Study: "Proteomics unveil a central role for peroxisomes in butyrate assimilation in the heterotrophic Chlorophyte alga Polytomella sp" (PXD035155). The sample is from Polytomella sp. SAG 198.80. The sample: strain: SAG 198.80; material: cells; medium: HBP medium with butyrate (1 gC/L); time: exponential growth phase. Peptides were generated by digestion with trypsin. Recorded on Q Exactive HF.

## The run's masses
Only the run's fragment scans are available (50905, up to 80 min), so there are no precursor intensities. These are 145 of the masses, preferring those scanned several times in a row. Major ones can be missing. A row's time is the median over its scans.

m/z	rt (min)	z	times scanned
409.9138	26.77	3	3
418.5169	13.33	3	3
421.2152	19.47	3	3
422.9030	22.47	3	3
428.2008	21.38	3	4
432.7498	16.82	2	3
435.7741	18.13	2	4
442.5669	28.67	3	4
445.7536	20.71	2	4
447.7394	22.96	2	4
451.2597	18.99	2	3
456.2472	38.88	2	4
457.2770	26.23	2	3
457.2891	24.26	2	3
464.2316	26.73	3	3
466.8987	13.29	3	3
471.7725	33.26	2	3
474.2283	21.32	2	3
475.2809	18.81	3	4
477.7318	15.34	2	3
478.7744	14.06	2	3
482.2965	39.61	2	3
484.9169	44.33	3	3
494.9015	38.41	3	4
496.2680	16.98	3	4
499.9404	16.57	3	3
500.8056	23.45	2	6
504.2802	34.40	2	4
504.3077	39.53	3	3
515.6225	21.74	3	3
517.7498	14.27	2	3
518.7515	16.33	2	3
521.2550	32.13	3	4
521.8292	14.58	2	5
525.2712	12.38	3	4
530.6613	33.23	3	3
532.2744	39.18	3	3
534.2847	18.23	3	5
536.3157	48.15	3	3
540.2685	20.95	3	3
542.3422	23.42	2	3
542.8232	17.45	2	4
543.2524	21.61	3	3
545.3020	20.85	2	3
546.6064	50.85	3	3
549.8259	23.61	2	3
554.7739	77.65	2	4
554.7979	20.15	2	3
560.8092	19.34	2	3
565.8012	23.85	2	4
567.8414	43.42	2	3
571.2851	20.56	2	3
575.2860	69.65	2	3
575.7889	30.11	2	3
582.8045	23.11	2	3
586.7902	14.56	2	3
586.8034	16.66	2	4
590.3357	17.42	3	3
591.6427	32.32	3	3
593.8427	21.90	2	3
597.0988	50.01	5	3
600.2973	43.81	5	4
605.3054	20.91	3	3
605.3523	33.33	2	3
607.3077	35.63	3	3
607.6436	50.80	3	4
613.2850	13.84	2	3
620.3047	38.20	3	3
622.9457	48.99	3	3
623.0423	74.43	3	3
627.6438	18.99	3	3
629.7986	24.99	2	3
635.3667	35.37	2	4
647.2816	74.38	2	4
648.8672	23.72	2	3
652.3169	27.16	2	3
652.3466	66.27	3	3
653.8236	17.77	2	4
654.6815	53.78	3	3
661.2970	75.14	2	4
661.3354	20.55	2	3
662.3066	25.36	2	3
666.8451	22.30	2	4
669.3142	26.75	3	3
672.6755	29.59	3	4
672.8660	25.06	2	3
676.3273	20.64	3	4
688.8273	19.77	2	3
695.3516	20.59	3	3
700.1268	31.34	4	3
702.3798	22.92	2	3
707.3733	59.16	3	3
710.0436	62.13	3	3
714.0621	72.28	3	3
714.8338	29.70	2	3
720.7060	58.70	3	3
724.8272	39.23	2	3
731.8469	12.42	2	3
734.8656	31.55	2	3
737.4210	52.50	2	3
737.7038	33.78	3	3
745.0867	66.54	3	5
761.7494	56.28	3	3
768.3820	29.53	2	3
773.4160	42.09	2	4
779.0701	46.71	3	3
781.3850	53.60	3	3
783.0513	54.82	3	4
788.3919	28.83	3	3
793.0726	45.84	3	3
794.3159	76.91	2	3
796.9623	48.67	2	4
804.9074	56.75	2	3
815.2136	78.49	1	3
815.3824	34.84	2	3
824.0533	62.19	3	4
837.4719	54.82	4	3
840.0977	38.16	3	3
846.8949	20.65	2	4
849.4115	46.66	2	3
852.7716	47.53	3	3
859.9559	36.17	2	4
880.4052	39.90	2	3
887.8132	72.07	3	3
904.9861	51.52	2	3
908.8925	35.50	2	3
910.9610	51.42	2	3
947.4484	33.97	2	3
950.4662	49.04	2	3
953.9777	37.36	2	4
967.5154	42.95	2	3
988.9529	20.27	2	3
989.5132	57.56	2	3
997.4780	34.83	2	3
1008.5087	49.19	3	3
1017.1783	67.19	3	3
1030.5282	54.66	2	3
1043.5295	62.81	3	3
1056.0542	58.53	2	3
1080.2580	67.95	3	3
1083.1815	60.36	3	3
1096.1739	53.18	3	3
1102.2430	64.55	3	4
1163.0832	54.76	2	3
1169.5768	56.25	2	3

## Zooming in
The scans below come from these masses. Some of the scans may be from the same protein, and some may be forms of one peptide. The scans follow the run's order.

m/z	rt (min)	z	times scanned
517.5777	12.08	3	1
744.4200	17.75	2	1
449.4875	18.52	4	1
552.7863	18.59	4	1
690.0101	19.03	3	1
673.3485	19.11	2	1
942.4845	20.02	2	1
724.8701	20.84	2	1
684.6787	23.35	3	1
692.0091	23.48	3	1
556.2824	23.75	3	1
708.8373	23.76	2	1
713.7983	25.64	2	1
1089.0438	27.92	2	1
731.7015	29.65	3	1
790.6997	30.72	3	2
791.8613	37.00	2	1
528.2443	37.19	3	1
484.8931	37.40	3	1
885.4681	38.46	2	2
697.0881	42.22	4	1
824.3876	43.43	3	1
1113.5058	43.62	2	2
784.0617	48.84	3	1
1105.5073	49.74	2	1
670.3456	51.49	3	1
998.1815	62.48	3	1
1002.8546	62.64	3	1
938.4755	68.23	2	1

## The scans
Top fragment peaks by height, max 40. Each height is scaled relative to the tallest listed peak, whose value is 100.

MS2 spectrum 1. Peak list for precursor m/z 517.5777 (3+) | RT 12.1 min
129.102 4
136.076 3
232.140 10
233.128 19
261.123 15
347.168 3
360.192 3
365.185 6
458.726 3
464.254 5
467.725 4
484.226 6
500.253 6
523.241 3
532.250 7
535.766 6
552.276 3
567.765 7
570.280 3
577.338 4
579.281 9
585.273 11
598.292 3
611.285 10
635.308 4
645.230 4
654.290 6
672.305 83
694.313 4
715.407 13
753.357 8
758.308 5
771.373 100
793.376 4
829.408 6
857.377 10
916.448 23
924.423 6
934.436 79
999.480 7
First choice: ETVSAM[+15.9949]SDHIVMSK, high, 99%
Peak annotations: y3+ (365.185), y4+ (464.254), y5+ (577.338), y8+ (916.448), y8++ (458.726), y9++ (532.250), y10++ (567.765), y11++ (611.285), y1-H2O+ (129.102), y9-CH4SO++ (500.253), y9-H2O++ (523.241), y10-CH4SO++ (535.766), y11-CH4SO++ (579.281)

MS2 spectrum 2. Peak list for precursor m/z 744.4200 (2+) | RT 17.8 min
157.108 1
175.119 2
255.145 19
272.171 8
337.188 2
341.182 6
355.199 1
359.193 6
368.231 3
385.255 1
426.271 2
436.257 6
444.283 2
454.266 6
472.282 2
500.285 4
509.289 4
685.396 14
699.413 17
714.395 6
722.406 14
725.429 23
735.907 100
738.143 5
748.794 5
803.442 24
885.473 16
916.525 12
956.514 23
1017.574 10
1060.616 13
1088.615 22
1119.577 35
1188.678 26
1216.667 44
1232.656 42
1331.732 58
First choice: RVIYAAELTAQPR, high, 99%
Peak annotations: y1+ (175.119), y2+ (272.171), y6+ (685.396), y8+ (885.473), y9+ (956.514), y10+ (1119.577), y11+ (1232.656), y12+ (1331.732), b7+ (803.442), b8+ (916.525), b9+ (1017.574), b9++ (509.289), b10+ (1088.615), b11+ (1216.667), y1-H2O+ (157.108), y2-NH3+ (255.145), b9-H2O++ (500.285), a10+ (1060.616), a11+ (1188.678), prec-NH3++ (735.907)

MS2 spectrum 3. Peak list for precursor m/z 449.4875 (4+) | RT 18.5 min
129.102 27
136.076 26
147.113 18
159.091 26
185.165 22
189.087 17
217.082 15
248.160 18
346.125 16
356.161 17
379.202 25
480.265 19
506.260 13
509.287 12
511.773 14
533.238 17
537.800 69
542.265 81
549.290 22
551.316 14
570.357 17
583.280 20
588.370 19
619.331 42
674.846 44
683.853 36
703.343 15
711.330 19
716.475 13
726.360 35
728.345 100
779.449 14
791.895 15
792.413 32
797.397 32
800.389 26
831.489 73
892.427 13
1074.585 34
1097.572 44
First choice: VLSEEYGWDKEIAKK, high, 99%
Peak annotations: y1+ (147.113), y5+ (588.370), y6+ (716.475), y7+ (831.489), y8++ (509.287), y9+ (1074.585), y9++ (537.800), y10++ (619.331), y11++ (683.853), y13++ (791.895), y1-H2O+ (129.102), y5-H2O+ (570.357), y11-H2O++ (674.846), a2+ (185.165), int. SE-CO (189.087), int. SE (217.082), int. SEE (346.125), imm. Y (136.076), imm. W (159.091)

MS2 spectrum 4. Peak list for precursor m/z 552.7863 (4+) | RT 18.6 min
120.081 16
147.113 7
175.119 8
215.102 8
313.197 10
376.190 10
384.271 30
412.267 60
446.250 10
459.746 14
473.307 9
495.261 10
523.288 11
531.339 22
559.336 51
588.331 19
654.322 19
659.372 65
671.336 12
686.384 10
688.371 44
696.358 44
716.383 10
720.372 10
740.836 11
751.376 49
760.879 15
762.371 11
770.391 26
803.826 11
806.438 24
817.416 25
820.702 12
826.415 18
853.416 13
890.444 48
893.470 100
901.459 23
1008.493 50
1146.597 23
First choice: RGVVFEETQRPGTPMYNVK, high, 99%
Peak annotations: y1+ (147.113), y4+ (523.288), y5+ (654.322), y6+ (751.376), y6++ (376.190), y12++ (696.358), y13++ (760.879), b3+ (313.197), b4+ (412.267), b5+ (559.336), b6+ (688.371), b7+ (817.416), b8++ (459.746), b8-NH3+ (901.459), b13-H2O++ (720.372), a4+ (384.271), a5+ (531.339), imm. F (120.081)

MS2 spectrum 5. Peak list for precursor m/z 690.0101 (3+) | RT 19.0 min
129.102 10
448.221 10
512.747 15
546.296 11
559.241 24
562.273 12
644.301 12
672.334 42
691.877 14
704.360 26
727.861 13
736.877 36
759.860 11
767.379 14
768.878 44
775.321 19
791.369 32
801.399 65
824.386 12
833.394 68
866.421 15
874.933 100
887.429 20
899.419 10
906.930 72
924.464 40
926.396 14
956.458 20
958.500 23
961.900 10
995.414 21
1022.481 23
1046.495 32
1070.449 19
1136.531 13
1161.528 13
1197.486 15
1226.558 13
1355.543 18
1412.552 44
First choice: GVVFEETQRPGTPM[+15.9949]YNVK, fairly high, 90%
Peak annotations: y6+ (767.379), y9+ (1022.481), y12++ (704.360), y13++ (768.878), y14++ (833.394), y15++ (906.930), y16++ (956.458), y9-CH4SO+ (958.500), y13-CH4SO++ (736.877), y13-H2O++ (759.860), y14-CH4SO++ (801.399), y14-H2O++ (824.386), y15-CH4SO++ (874.933), y16-CH4SO++ (924.464), a2+ (129.102)

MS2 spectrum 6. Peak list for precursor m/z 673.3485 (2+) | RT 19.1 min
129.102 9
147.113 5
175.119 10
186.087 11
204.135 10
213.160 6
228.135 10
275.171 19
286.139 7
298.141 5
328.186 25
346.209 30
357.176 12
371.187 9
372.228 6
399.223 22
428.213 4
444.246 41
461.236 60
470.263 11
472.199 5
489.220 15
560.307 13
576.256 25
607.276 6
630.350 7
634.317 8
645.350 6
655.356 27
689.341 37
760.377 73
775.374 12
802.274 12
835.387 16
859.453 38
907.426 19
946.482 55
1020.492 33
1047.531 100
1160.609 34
First choice: GQITSVALSPC[+57.0215]GR, high, 99%
Peak annotations: y1+ (175.119), y4+ (489.220), y5+ (576.256), y6+ (689.341), y7+ (760.377), y8+ (859.453), y9+ (946.482), y10+ (1047.531), y11+ (1160.609), b2+ (186.087), y4-NH3+ (472.199)

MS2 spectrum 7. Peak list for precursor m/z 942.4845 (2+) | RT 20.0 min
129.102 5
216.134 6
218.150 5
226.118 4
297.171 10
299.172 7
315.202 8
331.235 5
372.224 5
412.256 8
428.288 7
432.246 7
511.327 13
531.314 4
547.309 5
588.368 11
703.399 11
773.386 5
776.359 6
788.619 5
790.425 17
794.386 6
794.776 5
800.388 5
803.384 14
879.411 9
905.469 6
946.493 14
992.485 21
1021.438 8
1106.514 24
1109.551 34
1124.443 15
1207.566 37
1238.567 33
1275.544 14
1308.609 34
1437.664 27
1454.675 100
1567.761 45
First choice: SKVLSEEYGWDKEIAK at M+2, high, 99%
Peak annotations: y2+ (218.150), y3+ (331.235), y5+ (588.368), y6+ (703.399), y8+ (946.493), y9+ (1109.551), y12+ (1454.675), y13+ (1567.761), b2+ (216.134), b3+ (315.202), b4+ (428.288), b13++ (776.359), y1-H2O+ (129.102), y12-NH3+ (1437.664)

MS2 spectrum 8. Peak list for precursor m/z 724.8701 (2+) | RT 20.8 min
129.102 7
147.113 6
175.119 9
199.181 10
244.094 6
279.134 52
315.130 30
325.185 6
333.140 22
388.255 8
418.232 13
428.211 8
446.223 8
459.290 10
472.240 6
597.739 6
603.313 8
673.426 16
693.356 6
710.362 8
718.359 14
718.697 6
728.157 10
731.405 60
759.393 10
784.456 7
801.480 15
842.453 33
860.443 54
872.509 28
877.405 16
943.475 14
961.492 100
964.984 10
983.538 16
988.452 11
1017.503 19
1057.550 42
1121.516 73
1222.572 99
First choice: LLTC[+57.0215]TEGGEVTIR, fairly high, 95%
Peak annotations: y1+ (175.119), y7+ (731.405), y8+ (860.443), y9+ (961.492), y10+ (1121.516), y11+ (1222.572), y9-H2O+ (943.475), y9-H2O++ (472.240), a2+ (199.181), int. EGG (244.094)

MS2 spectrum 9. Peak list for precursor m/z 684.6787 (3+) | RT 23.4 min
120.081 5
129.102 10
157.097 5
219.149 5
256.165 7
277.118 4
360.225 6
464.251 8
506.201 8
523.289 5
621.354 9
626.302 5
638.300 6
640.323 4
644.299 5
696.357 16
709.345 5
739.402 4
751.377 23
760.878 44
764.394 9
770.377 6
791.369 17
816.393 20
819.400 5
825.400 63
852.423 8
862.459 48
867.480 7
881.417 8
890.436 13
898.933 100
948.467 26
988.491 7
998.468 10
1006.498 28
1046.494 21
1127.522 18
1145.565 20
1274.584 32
Relative to scan 5, the neutral mass is about 15.99 Da lighter. Moved by the same mass, divided by the ion's charge: scan 5's y6+ to 751.377, y9+ to 1006.498, y12++ to 696.357, y13++ to 760.878, y14++ to 825.400.
First choice: GVVFEETQRPGTPMYNVK, high, 99%
Peak annotations: y3+ (360.225), y4+ (523.289), y6+ (751.377), y7+ (852.423), y9+ (1006.498), y12++ (696.357), y13++ (760.878), y14++ (825.400), y15++ (898.933), y16++ (948.467), b2+ (157.097), b3+ (256.165), b8+ (890.436), y9-H2O+ (988.491), y10-NH3+ (1145.565), y14-H2O++ (816.393), a2+ (129.102), int. FE (277.118), imm. F (120.081)

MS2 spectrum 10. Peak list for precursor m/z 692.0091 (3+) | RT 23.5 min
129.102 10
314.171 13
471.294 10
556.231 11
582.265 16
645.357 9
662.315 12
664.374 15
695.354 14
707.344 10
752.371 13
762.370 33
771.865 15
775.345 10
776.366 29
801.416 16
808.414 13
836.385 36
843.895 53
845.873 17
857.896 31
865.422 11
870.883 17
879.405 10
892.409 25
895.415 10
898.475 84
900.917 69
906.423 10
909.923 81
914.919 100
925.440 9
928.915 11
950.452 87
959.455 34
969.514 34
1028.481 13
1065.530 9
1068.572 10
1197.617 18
First choice: unidentified

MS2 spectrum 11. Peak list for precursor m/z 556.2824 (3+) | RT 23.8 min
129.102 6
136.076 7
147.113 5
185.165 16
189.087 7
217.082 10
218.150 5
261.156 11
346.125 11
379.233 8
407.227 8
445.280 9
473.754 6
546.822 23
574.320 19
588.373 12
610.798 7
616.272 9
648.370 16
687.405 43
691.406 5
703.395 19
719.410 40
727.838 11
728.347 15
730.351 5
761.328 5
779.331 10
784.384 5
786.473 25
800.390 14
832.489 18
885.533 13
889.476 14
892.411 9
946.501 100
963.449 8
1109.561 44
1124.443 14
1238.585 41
Relative to scan 3, the neutral mass is about 128.10 Da lighter. The peaks in common include that scan's y1+. Moved by the same mass, divided by the ion's charge: scan 3's y6+ to 588.373 (y5+ here), y7+ to 703.395 (y6+ here), y9+ to 946.501 (y8+ here), y9++ to 473.754 (y8++ here), y13++ to 727.838 (y12++ here).
First choice: VLSEEYGWDKEIAK, high, 99%
Peak annotations: y1+ (147.113), y2+ (218.150), y5+ (588.373), y6+ (703.395), y7+ (889.476), y8+ (946.501), y8++ (473.754), y9+ (1109.561), y10+ (1238.585), y12++ (727.838), y13++ (784.384), y1-H2O+ (129.102), y10-H2O++ (610.798), a2+ (185.165), int. SE-CO (189.087), int. SE (217.082), int. SEE (346.125), imm. Y (136.076)
Likely also present: QPVVLEAINK (2+, m/z 555.83): y2+ (261.156), y5+ (574.320), y6+ (687.405), y7+ (786.473), y8+ (885.533)

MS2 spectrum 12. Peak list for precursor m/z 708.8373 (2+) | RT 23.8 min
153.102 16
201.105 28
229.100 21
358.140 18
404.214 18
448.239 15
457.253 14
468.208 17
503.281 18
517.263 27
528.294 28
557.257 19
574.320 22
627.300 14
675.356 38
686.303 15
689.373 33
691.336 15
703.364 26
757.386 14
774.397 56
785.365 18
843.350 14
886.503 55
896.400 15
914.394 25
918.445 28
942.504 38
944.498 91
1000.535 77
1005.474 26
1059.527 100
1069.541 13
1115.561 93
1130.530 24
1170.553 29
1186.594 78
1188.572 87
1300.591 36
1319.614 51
First choice: PMEDGLAEAVEAGK, high, 99%
Peak annotations: y4+ (404.214), y5+ (503.281), y6+ (574.320), y7+ (703.364), y8+ (774.397), y10+ (944.498), y11+ (1059.527), y12+ (1188.572), y13+ (1319.614), b2+ (229.100), b3+ (358.140), b8+ (843.350), b9+ (914.394), y8-NH3+ (757.386), y12-H2O+ (1170.553), a2+ (201.105)

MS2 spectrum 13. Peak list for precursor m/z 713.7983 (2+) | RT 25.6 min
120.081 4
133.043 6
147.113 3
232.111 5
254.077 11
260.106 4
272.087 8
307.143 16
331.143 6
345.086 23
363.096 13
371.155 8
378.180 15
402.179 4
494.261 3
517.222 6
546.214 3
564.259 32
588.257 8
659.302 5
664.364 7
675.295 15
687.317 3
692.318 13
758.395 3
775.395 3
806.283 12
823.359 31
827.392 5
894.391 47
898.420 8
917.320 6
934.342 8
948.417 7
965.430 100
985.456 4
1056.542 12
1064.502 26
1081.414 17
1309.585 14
First choice: DSC[+57.0215]VAAMQWAC[+57.0215]K, high, 99%
Peak annotations: y1+ (147.113), y2+ (307.143), y3+ (378.180), y4+ (564.259), y5+ (692.318), y6+ (823.359), y7+ (894.391), y8+ (965.430), y9+ (1064.502), b3+ (363.096), y5-NH3+ (675.295), b3-H2O+ (345.086), int. C[+57.0215]V-CO (232.111), int. C[+57.0215]V (260.106), int. C[+57.0215]VA (331.143), int. C[+57.0215]VAA (402.179), int. AMQW (517.222), int. QWAC[+57.0215] (546.214), imm. C(cam) (133.043)

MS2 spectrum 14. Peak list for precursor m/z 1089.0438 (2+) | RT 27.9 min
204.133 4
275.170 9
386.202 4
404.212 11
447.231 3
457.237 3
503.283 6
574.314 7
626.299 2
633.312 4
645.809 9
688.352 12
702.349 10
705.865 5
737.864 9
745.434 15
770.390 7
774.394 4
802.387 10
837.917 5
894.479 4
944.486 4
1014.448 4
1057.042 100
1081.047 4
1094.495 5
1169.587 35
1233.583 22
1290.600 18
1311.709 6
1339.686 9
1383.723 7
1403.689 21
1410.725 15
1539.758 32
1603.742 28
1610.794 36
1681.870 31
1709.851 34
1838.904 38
Compared with scan 12, this peptide measures about 760.41 Da heavier. Shared peaks include scan 12's y4+, y5+, y6+, y8+ and y10+.
First choice: LYIQARPM[+15.9949]EDGLAEAVEAGK, high, 99%
Peak annotations: y2+ (204.133), y3+ (275.170), y4+ (404.212), y5+ (503.283), y6+ (574.314), y8+ (774.394), y10+ (944.486), b6+ (745.434), b10+ (1233.583), b11+ (1290.600), b11++ (645.809), b12+ (1403.689), b12++ (702.349), b13++ (737.864), b14++ (802.387), b15++ (837.917), y4-H2O+ (386.202), b10-CH4SO+ (1169.587), b12-CH4SO+ (1339.686), b13-CH4SO+ (1410.725), prec-CH4SO++ (1057.042)

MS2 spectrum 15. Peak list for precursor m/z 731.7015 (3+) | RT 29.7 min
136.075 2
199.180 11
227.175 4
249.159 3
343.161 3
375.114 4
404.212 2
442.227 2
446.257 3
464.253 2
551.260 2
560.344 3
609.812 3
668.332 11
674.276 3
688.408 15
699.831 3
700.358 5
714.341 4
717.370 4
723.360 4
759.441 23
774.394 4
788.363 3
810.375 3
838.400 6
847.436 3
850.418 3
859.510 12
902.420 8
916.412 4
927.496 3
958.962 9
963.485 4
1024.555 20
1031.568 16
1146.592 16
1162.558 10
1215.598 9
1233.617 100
First choice: LYIQARP[+15.9949]M[+15.9949]EDGLAEAVEAGK, very low, 35%; else anything else, medium, 65%
Peak annotations: y4+ (404.212), y8+ (774.394), y16++ (838.400), y17++ (902.420), y18++ (958.962), b14++ (810.375), a2+ (249.159), imm. Y (136.075)

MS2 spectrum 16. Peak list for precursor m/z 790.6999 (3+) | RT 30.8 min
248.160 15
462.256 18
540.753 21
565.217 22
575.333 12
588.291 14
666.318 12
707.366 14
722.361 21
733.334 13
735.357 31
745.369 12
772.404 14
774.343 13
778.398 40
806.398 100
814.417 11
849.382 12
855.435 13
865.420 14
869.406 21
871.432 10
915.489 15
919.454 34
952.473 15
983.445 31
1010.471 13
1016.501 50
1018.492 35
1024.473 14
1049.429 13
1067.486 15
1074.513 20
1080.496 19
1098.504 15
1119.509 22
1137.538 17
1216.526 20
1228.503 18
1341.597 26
First choice: KIWC[+57.0215]FAPDTNGPNM[+15.9949]M[+15.9949]IDVTK, high, 99%
Peak annotations: y2+ (248.160), y4+ (462.256), y5+ (575.333), y6+ (722.361), y7+ (869.406), y8+ (983.445), y9+ (1080.496), y9++ (540.753), y10+ (1137.538), b4+ (588.291), b5+ (735.357), b6+ (806.398), b8+ (1018.492), b9+ (1119.509), y8-CH4SO+ (919.454), y9-CH4SO+ (1016.501), y14-NH3++ (774.343), b10-NH3+ (1216.526), a5+ (707.366), a6+ (778.398), int. WC[+57.0215]FA (565.217)

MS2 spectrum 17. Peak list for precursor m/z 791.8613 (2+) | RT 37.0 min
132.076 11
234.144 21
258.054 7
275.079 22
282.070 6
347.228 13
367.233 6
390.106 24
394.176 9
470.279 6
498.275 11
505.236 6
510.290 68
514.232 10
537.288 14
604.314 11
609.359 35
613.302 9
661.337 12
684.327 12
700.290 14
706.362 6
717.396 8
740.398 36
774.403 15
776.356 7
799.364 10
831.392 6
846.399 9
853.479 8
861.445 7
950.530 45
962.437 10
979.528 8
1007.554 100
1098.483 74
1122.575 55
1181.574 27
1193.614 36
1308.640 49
First choice: NC[+57.0215]DADGPLMVYISK, high, 99%
Peak annotations: y2+ (234.144), y3+ (347.228), y4+ (510.290), y5+ (609.359), y6+ (740.398), y7+ (853.479), y8+ (950.530), y9+ (1007.554), y10+ (1122.575), y11+ (1193.614), y12+ (1308.640), b2+ (275.079), b3+ (390.106), b2-NH3+ (258.054), int. MVY (394.176), int. PLMVY (604.314), int. PLMVYI (717.396)

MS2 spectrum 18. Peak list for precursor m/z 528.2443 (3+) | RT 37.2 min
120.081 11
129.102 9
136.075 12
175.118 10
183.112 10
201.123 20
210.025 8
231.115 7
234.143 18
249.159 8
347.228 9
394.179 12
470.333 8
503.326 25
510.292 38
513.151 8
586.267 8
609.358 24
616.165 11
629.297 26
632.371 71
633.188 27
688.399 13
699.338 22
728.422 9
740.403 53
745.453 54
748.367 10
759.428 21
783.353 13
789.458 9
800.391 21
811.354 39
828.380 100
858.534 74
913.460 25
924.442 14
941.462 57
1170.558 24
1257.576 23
The same neutral mass as scan 17, at another charge and at about the same time. Shared peaks include scan 17's y2+, y3+, y4+, y5+ and y6+.
First choice: NC[+57.0215]DADGPLMVYISK, fairly high, 90%
Peak annotations: y2+ (234.143), y3+ (347.228), y4+ (510.292), y5+ (609.358), y6+ (740.403), b6+ (633.188), y1-H2O+ (129.102), b6-NH3+ (616.165), imm. Y (136.075)

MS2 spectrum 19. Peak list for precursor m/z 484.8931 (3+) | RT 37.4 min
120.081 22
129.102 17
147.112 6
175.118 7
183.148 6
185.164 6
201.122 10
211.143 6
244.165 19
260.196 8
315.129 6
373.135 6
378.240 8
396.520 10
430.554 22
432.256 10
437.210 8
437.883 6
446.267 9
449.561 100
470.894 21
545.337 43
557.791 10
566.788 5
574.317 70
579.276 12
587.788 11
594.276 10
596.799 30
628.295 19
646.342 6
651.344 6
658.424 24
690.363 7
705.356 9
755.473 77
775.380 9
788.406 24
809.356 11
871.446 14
First choice: DLQEDFMGGAELK, fairly high, 90%
Peak annotations: y1+ (147.112), y2+ (260.196), y6+ (574.317), y7+ (705.356), y1-H2O+ (129.102), a2+ (201.122), imm. F (120.081)

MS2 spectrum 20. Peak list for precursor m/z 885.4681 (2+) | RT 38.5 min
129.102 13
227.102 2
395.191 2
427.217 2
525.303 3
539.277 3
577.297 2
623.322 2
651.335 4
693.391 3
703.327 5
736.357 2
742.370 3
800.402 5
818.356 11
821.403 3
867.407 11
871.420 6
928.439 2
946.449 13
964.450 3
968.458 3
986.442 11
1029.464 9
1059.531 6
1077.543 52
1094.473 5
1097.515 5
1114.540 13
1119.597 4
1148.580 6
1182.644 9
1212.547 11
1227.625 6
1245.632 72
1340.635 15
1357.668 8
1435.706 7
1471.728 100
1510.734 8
First choice: GLKPEPAPLSEFEDKL, high, 99%
Peak annotations: y5+ (651.335), y7+ (867.407), y9+ (1077.543), y9++ (539.277), y10+ (1148.580), y11+ (1245.632), y11++ (623.322), y13+ (1471.728), y13++ (736.357), y14++ (800.402), b5+ (525.303), b7+ (693.391), b11+ (1119.597), b14+ (1510.734), y9-H2O+ (1059.531), y11-H2O+ (1227.625), y12-NH3+ (1357.668), int. PE (227.102), int. PEPA (395.191), int. PLSE (427.217), int. PLSEFE (703.327)

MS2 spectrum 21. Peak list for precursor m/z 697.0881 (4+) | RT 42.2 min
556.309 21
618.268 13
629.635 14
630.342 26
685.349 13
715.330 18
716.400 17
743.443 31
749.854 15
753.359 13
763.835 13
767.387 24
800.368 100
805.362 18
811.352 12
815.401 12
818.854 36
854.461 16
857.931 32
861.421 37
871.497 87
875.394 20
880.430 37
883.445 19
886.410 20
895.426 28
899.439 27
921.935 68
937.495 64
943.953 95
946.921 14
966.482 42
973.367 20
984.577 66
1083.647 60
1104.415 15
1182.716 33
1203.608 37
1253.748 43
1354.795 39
First choice: not identified

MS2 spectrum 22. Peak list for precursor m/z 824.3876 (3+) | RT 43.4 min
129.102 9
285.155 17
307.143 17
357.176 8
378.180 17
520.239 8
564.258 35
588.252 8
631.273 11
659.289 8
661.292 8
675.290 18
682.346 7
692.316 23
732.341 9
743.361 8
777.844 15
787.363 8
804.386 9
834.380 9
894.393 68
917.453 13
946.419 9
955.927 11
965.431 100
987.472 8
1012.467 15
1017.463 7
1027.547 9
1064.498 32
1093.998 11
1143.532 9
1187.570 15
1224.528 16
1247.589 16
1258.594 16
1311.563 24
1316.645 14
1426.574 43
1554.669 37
Against scan 13, this peptide measures about 1044.56 Da heavier. Recurring here: that scan's y2+, y3+, y4+, y5+, y7+, y8+ and y9+.
First choice: GVQYLNEIKDSC[+57.0215]VAAMQWAC[+57.0215]K, high, 99%
Peak annotations: y2+ (307.143), y3+ (378.180), y4+ (564.258), y5+ (692.316), y7+ (894.393), y8+ (965.431), y9+ (1064.498), y10+ (1224.528), y11+ (1311.563), y12+ (1426.574), y13+ (1554.669), y13++ (777.844), y14++ (834.380), y16++ (955.927), y17++ (1012.467), y18++ (1093.998), b3+ (285.155), b7+ (804.386), y5-NH3+ (675.290), b7-NH3+ (787.363), b9-H2O+ (1027.547), a2+ (129.102), int. LNE (357.176), int. YLNE (520.239)

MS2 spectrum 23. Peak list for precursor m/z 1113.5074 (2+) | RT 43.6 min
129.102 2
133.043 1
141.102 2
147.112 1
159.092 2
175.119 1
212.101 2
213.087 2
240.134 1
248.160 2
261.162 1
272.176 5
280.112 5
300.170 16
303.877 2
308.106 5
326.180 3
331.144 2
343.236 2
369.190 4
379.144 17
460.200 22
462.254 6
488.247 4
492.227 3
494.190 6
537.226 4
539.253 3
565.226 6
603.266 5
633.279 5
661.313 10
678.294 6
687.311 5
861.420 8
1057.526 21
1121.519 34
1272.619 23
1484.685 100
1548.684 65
First choice: IWC[+57.0215]FAPDTNGPNM[+15.9949]MIDVTK, low, 50%; else IWC[+57.0215]FAPDTNGPNMM[+15.9949]IDVTK, low, 40%
Same sequence; the site is what is uncertain.
Peak annotations for the leading candidate: y1+ (147.112), y2+ (248.160), y4+ (462.254), y10+ (1121.519), y14+ (1548.684), b2+ (300.170), b3+ (460.200), b5+ (678.294), y1-H2O+ (129.102), y10-CH4SO+ (1057.526), y12-CH4SO+ (1272.619), a2+ (272.176), int. C[+57.0215]FA (379.144), imm. C(cam) (133.043), imm. W (159.092)

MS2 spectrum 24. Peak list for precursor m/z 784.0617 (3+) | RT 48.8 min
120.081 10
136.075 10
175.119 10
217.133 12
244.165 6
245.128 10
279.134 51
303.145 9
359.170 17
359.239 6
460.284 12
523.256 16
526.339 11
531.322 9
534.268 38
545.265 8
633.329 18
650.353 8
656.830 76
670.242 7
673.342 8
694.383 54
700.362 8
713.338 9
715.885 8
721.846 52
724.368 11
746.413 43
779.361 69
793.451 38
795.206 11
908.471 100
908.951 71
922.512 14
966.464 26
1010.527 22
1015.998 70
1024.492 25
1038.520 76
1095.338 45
First choice: YRVDVLYEGPLDDVYATAIR + a sodium ion in place of a proton (+21.982 Da) (site open), fairly high, 90%
Peak annotations: y1+ (175.119), y3+ (359.239), y4+ (460.284), y5+ (531.322), y6+ (694.383), y7+ (793.451), y8+ (908.471), y12++ (656.830), y16++ (908.951), y17++ (966.464), y18++ (1015.998), b4+ (534.268), b5+ (633.329), b6+ (746.413), b8+ (1038.520), b12++ (721.846), b13++ (779.361), b2-NH3+ (303.145), b12-NH3++ (713.338), a8+ (1010.527), imm. Y (136.075)

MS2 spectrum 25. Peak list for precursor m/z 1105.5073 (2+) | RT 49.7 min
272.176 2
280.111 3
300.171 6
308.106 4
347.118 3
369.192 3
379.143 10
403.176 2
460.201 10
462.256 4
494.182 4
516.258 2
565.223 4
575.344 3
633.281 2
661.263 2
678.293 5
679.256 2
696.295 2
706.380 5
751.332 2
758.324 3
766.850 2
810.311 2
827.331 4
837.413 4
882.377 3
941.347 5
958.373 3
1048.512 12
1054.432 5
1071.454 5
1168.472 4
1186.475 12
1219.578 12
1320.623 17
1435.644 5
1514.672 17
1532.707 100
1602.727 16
First choice: IWC[+57.0215]FAPDTNGPNMMIDVTK, high, 99%
Peak annotations: y4+ (462.256), y5+ (575.344), y6+ (706.380), y7+ (837.413), y9+ (1048.512), y11+ (1219.578), y12+ (1320.623), y13+ (1435.644), y14+ (1532.707), y14++ (766.850), b2+ (300.171), b3+ (460.201), a2+ (272.176), int. C[+57.0215]F-CO (280.111), int. C[+57.0215]F (308.106), int. WC[+57.0215] (347.118), int. C[+57.0215]FA (379.143), int. WC[+57.0215]F (494.182), int. WC[+57.0215]FA (565.223)

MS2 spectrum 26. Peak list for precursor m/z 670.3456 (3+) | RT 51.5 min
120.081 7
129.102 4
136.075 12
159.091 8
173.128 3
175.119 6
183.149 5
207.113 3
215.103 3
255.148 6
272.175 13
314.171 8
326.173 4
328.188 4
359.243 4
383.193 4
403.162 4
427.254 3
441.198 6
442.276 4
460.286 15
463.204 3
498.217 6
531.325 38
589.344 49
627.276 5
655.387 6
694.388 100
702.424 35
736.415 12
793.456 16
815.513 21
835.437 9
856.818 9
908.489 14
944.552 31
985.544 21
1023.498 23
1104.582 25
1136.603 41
Compared with scan 24, this peptide measures about 341.15 Da lighter. The peaks in common include that scan's y1+, y3+, y4+, y5+, y6+, y7+ and y8+.
First choice: VDVLYEGPLDDVYATAIR, high, 99%
Peak annotations: y1+ (175.119), y3+ (359.243), y4+ (460.286), y5+ (531.325), y6+ (694.388), y7+ (793.456), y8+ (908.489), y9+ (1023.498), y10+ (1136.603), b2+ (215.103), b3+ (314.171), b4+ (427.254), y4-H2O+ (442.276), int. PLD (326.173), int. DVL (328.188), int. GPLD (383.193), int. PLDD (441.198), imm. Y (136.075)
Likely also present: AYC[+57.0215]ELLGFLPR (2+, m/z 669.85): y5+ (589.344), y7+ (815.513), y8+ (944.552), y9+ (1104.582)

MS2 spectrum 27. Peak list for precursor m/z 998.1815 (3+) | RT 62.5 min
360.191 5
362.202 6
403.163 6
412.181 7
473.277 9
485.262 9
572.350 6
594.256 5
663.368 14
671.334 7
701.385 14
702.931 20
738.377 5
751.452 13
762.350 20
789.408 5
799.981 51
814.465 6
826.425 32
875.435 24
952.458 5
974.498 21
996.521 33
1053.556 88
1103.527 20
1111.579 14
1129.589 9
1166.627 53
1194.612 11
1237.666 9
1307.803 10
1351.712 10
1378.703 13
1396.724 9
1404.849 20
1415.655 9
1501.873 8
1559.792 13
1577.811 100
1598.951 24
First choice: LC[+57.0215]EPVYLVEIQAPENALGGIYSTLNTK, high, 99%
Peak annotations: y3+ (362.202), y6+ (663.368), y7+ (826.425), y9+ (996.521), y10+ (1053.556), y11+ (1166.627), y12+ (1237.666), y13+ (1351.712), y15+ (1577.811), y15++ (789.408), b3+ (403.163), b6+ (762.350), b7+ (875.435), b8+ (974.498), b9+ (1103.527), y15-H2O+ (1559.792), int. PVY (360.191), int. APEN (412.181), int. PVYL (473.277), int. PVYLVE (701.385)

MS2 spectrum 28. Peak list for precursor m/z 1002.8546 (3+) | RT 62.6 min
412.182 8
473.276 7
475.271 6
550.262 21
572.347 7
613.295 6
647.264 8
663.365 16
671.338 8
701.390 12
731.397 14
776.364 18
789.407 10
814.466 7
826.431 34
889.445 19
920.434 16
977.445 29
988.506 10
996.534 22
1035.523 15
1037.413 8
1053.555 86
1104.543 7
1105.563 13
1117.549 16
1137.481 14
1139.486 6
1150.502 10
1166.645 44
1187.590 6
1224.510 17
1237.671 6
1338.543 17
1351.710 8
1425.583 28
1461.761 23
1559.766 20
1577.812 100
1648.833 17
Against scan 27, the neutral mass is about 14.02 Da heavier. The peaks in common include scan 27's y7+, y9+, y10+, y11+, y12+, y13+, y15+ and y15++. Shifted by that mass: that scan's b6+ to 776.364, b7+ to 889.445, b8+ to 988.506, b9+ to 1117.549.
First choice: LC[+71.0371]EPVYLVEIQAPENALGGIYSTLNTK, medium, 70%; else anything else, very low, 30%
Peak annotations: y6+ (663.365), y7+ (826.431), y9+ (996.534), y10+ (1053.555), y11+ (1166.645), y12+ (1237.671), y13+ (1351.710), y15+ (1577.812), y15++ (789.407), y16+ (1648.833), b5+ (613.295), b6+ (776.364), b7+ (889.445), b8+ (988.506), b9+ (1117.549), int. APEN (412.182), int. PVYL (473.276)

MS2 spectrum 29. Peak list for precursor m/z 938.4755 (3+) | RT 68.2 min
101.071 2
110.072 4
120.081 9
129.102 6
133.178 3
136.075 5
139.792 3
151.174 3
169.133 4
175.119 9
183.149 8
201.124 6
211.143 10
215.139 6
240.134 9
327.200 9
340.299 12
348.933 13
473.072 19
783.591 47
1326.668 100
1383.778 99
First choice: unknown

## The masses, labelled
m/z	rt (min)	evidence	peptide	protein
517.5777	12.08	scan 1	ETVSAM[+15.9949]SDHIVMSK	Elongation factor Tu, chloroplastic (A0A6U0UDS7)
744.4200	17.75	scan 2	RVIYAAELTAQPR	Elongation factor Tu, chloroplastic (A0A6U0UDS7)
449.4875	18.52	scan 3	VLSEEYGWDKEIAKK	Elongation factor Tu, chloroplastic (A0A6U0UDS7)
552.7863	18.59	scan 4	RGVVFEETQRPGTPMYNVK	Elongation factor Tu, chloroplastic (A0A6U0UDS7)
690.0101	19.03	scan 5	GVVFEETQRPGTPM[+15.9949]YNVK	Elongation factor Tu, chloroplastic (A0A6U0UDS7)
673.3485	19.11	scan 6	GQITSVALSPC[+57.0215]GR	Anaphase-promoting complex subunit 4 WD40 domain-containing protein (A0A7S0VPH3)
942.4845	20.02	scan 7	SKVLSEEYGWDKEIAK at M+2	Elongation factor Tu, chloroplastic (A0A6U0UDS7)
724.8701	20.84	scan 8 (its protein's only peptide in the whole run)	LLTC[+57.0215]TEGGEVTIR	Ribosome biogenesis protein NSA1 (A0A7S0UTP7) (rests on one peptide)
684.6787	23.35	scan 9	GVVFEETQRPGTPMYNVK	Elongation factor Tu, chloroplastic (A0A6U0UDS7)
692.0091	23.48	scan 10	unlabelled	-
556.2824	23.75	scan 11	VLSEEYGWDKEIAK	Elongation factor Tu, chloroplastic (A0A6U0UDS7)
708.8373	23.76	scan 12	PMEDGLAEAVEAGK	Elongation factor Tu, chloroplastic (A0A6U0UDS7)
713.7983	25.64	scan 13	DSC[+57.0215]VAAMQWAC[+57.0215]K	Elongation factor Tu, chloroplastic (A0A6U0UDS7)
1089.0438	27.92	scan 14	LYIQARPM[+15.9949]EDGLAEAVEAGK	Elongation factor Tu, chloroplastic (A0A6U0UDS7)
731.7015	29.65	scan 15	LYIQARP[+15.9949]M[+15.9949]EDGLAEAVEAGK (only a guess)	Elongation factor Tu, chloroplastic (A0A6U0UDS7), if the peptide is right
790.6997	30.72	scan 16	KIWC[+57.0215]FAPDTNGPNM[+15.9949]M[+15.9949]IDVTK	Elongation factor Tu, chloroplastic (A0A6U0UDS7)
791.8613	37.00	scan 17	NC[+57.0215]DADGPLMVYISK	Elongation factor Tu, chloroplastic (A0A6U0UDS7)
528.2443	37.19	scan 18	NC[+57.0215]DADGPLMVYISK	Elongation factor Tu, chloroplastic (A0A6U0UDS7)
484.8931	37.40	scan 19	DLQEDFMGGAELK	Elongation factor Tu, chloroplastic (A0A6U0UDS7)
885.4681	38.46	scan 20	GLKPEPAPLSEFEDKL	Elongation factor Tu, chloroplastic (A0A6U0UDS7)
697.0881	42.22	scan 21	unlabelled	-
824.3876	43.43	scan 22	GVQYLNEIKDSC[+57.0215]VAAMQWAC[+57.0215]K	Elongation factor Tu, chloroplastic (A0A6U0UDS7)
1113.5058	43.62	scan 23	IWC[+57.0215]FAPDTNGPNM[+15.9949]MIDVTK (site uncertain)	Elongation factor Tu, chloroplastic (A0A6U0UDS7)
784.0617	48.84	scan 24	YRVDVLYEGPLDDVYATAIR + a sodium ion in place of a proton (+21.982 Da) (site open)	Elongation factor Tu, chloroplastic (A0A6U0UDS7)
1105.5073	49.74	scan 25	IWC[+57.0215]FAPDTNGPNMMIDVTK	Elongation factor Tu, chloroplastic (A0A6U0UDS7)
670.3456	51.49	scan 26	VDVLYEGPLDDVYATAIR	Elongation factor Tu, chloroplastic (A0A6U0UDS7)
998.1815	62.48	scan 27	LC[+57.0215]EPVYLVEIQAPENALGGIYSTLNTK	Elongation factor Tu, chloroplastic (A0A6U0UDS7)
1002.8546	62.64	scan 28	LC[+71.0371]EPVYLVEIQAPENALGGIYSTLNTK (uncertain)	Elongation factor Tu, chloroplastic (A0A6U0UDS7), if the peptide is right
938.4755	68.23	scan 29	unlabelled	-

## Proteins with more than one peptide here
- Scans 1, 2, 3, 4, 5, 7, 9, 11, 12, 13, 14, 16, 17, 18, 19, 20, 22, 23, 24, 25, 26 and 27: 19 peptides of Elongation factor Tu, chloroplastic (PPAR00522_LOCUS3207, A0A6U0UDS7, Polytomella parva). These scans cover residues 351-384, 546-558, 568-581, 589-608, 619-675, 714-772 and 830-845 of its 845 residues. Scans 15 and 28 may belong here too.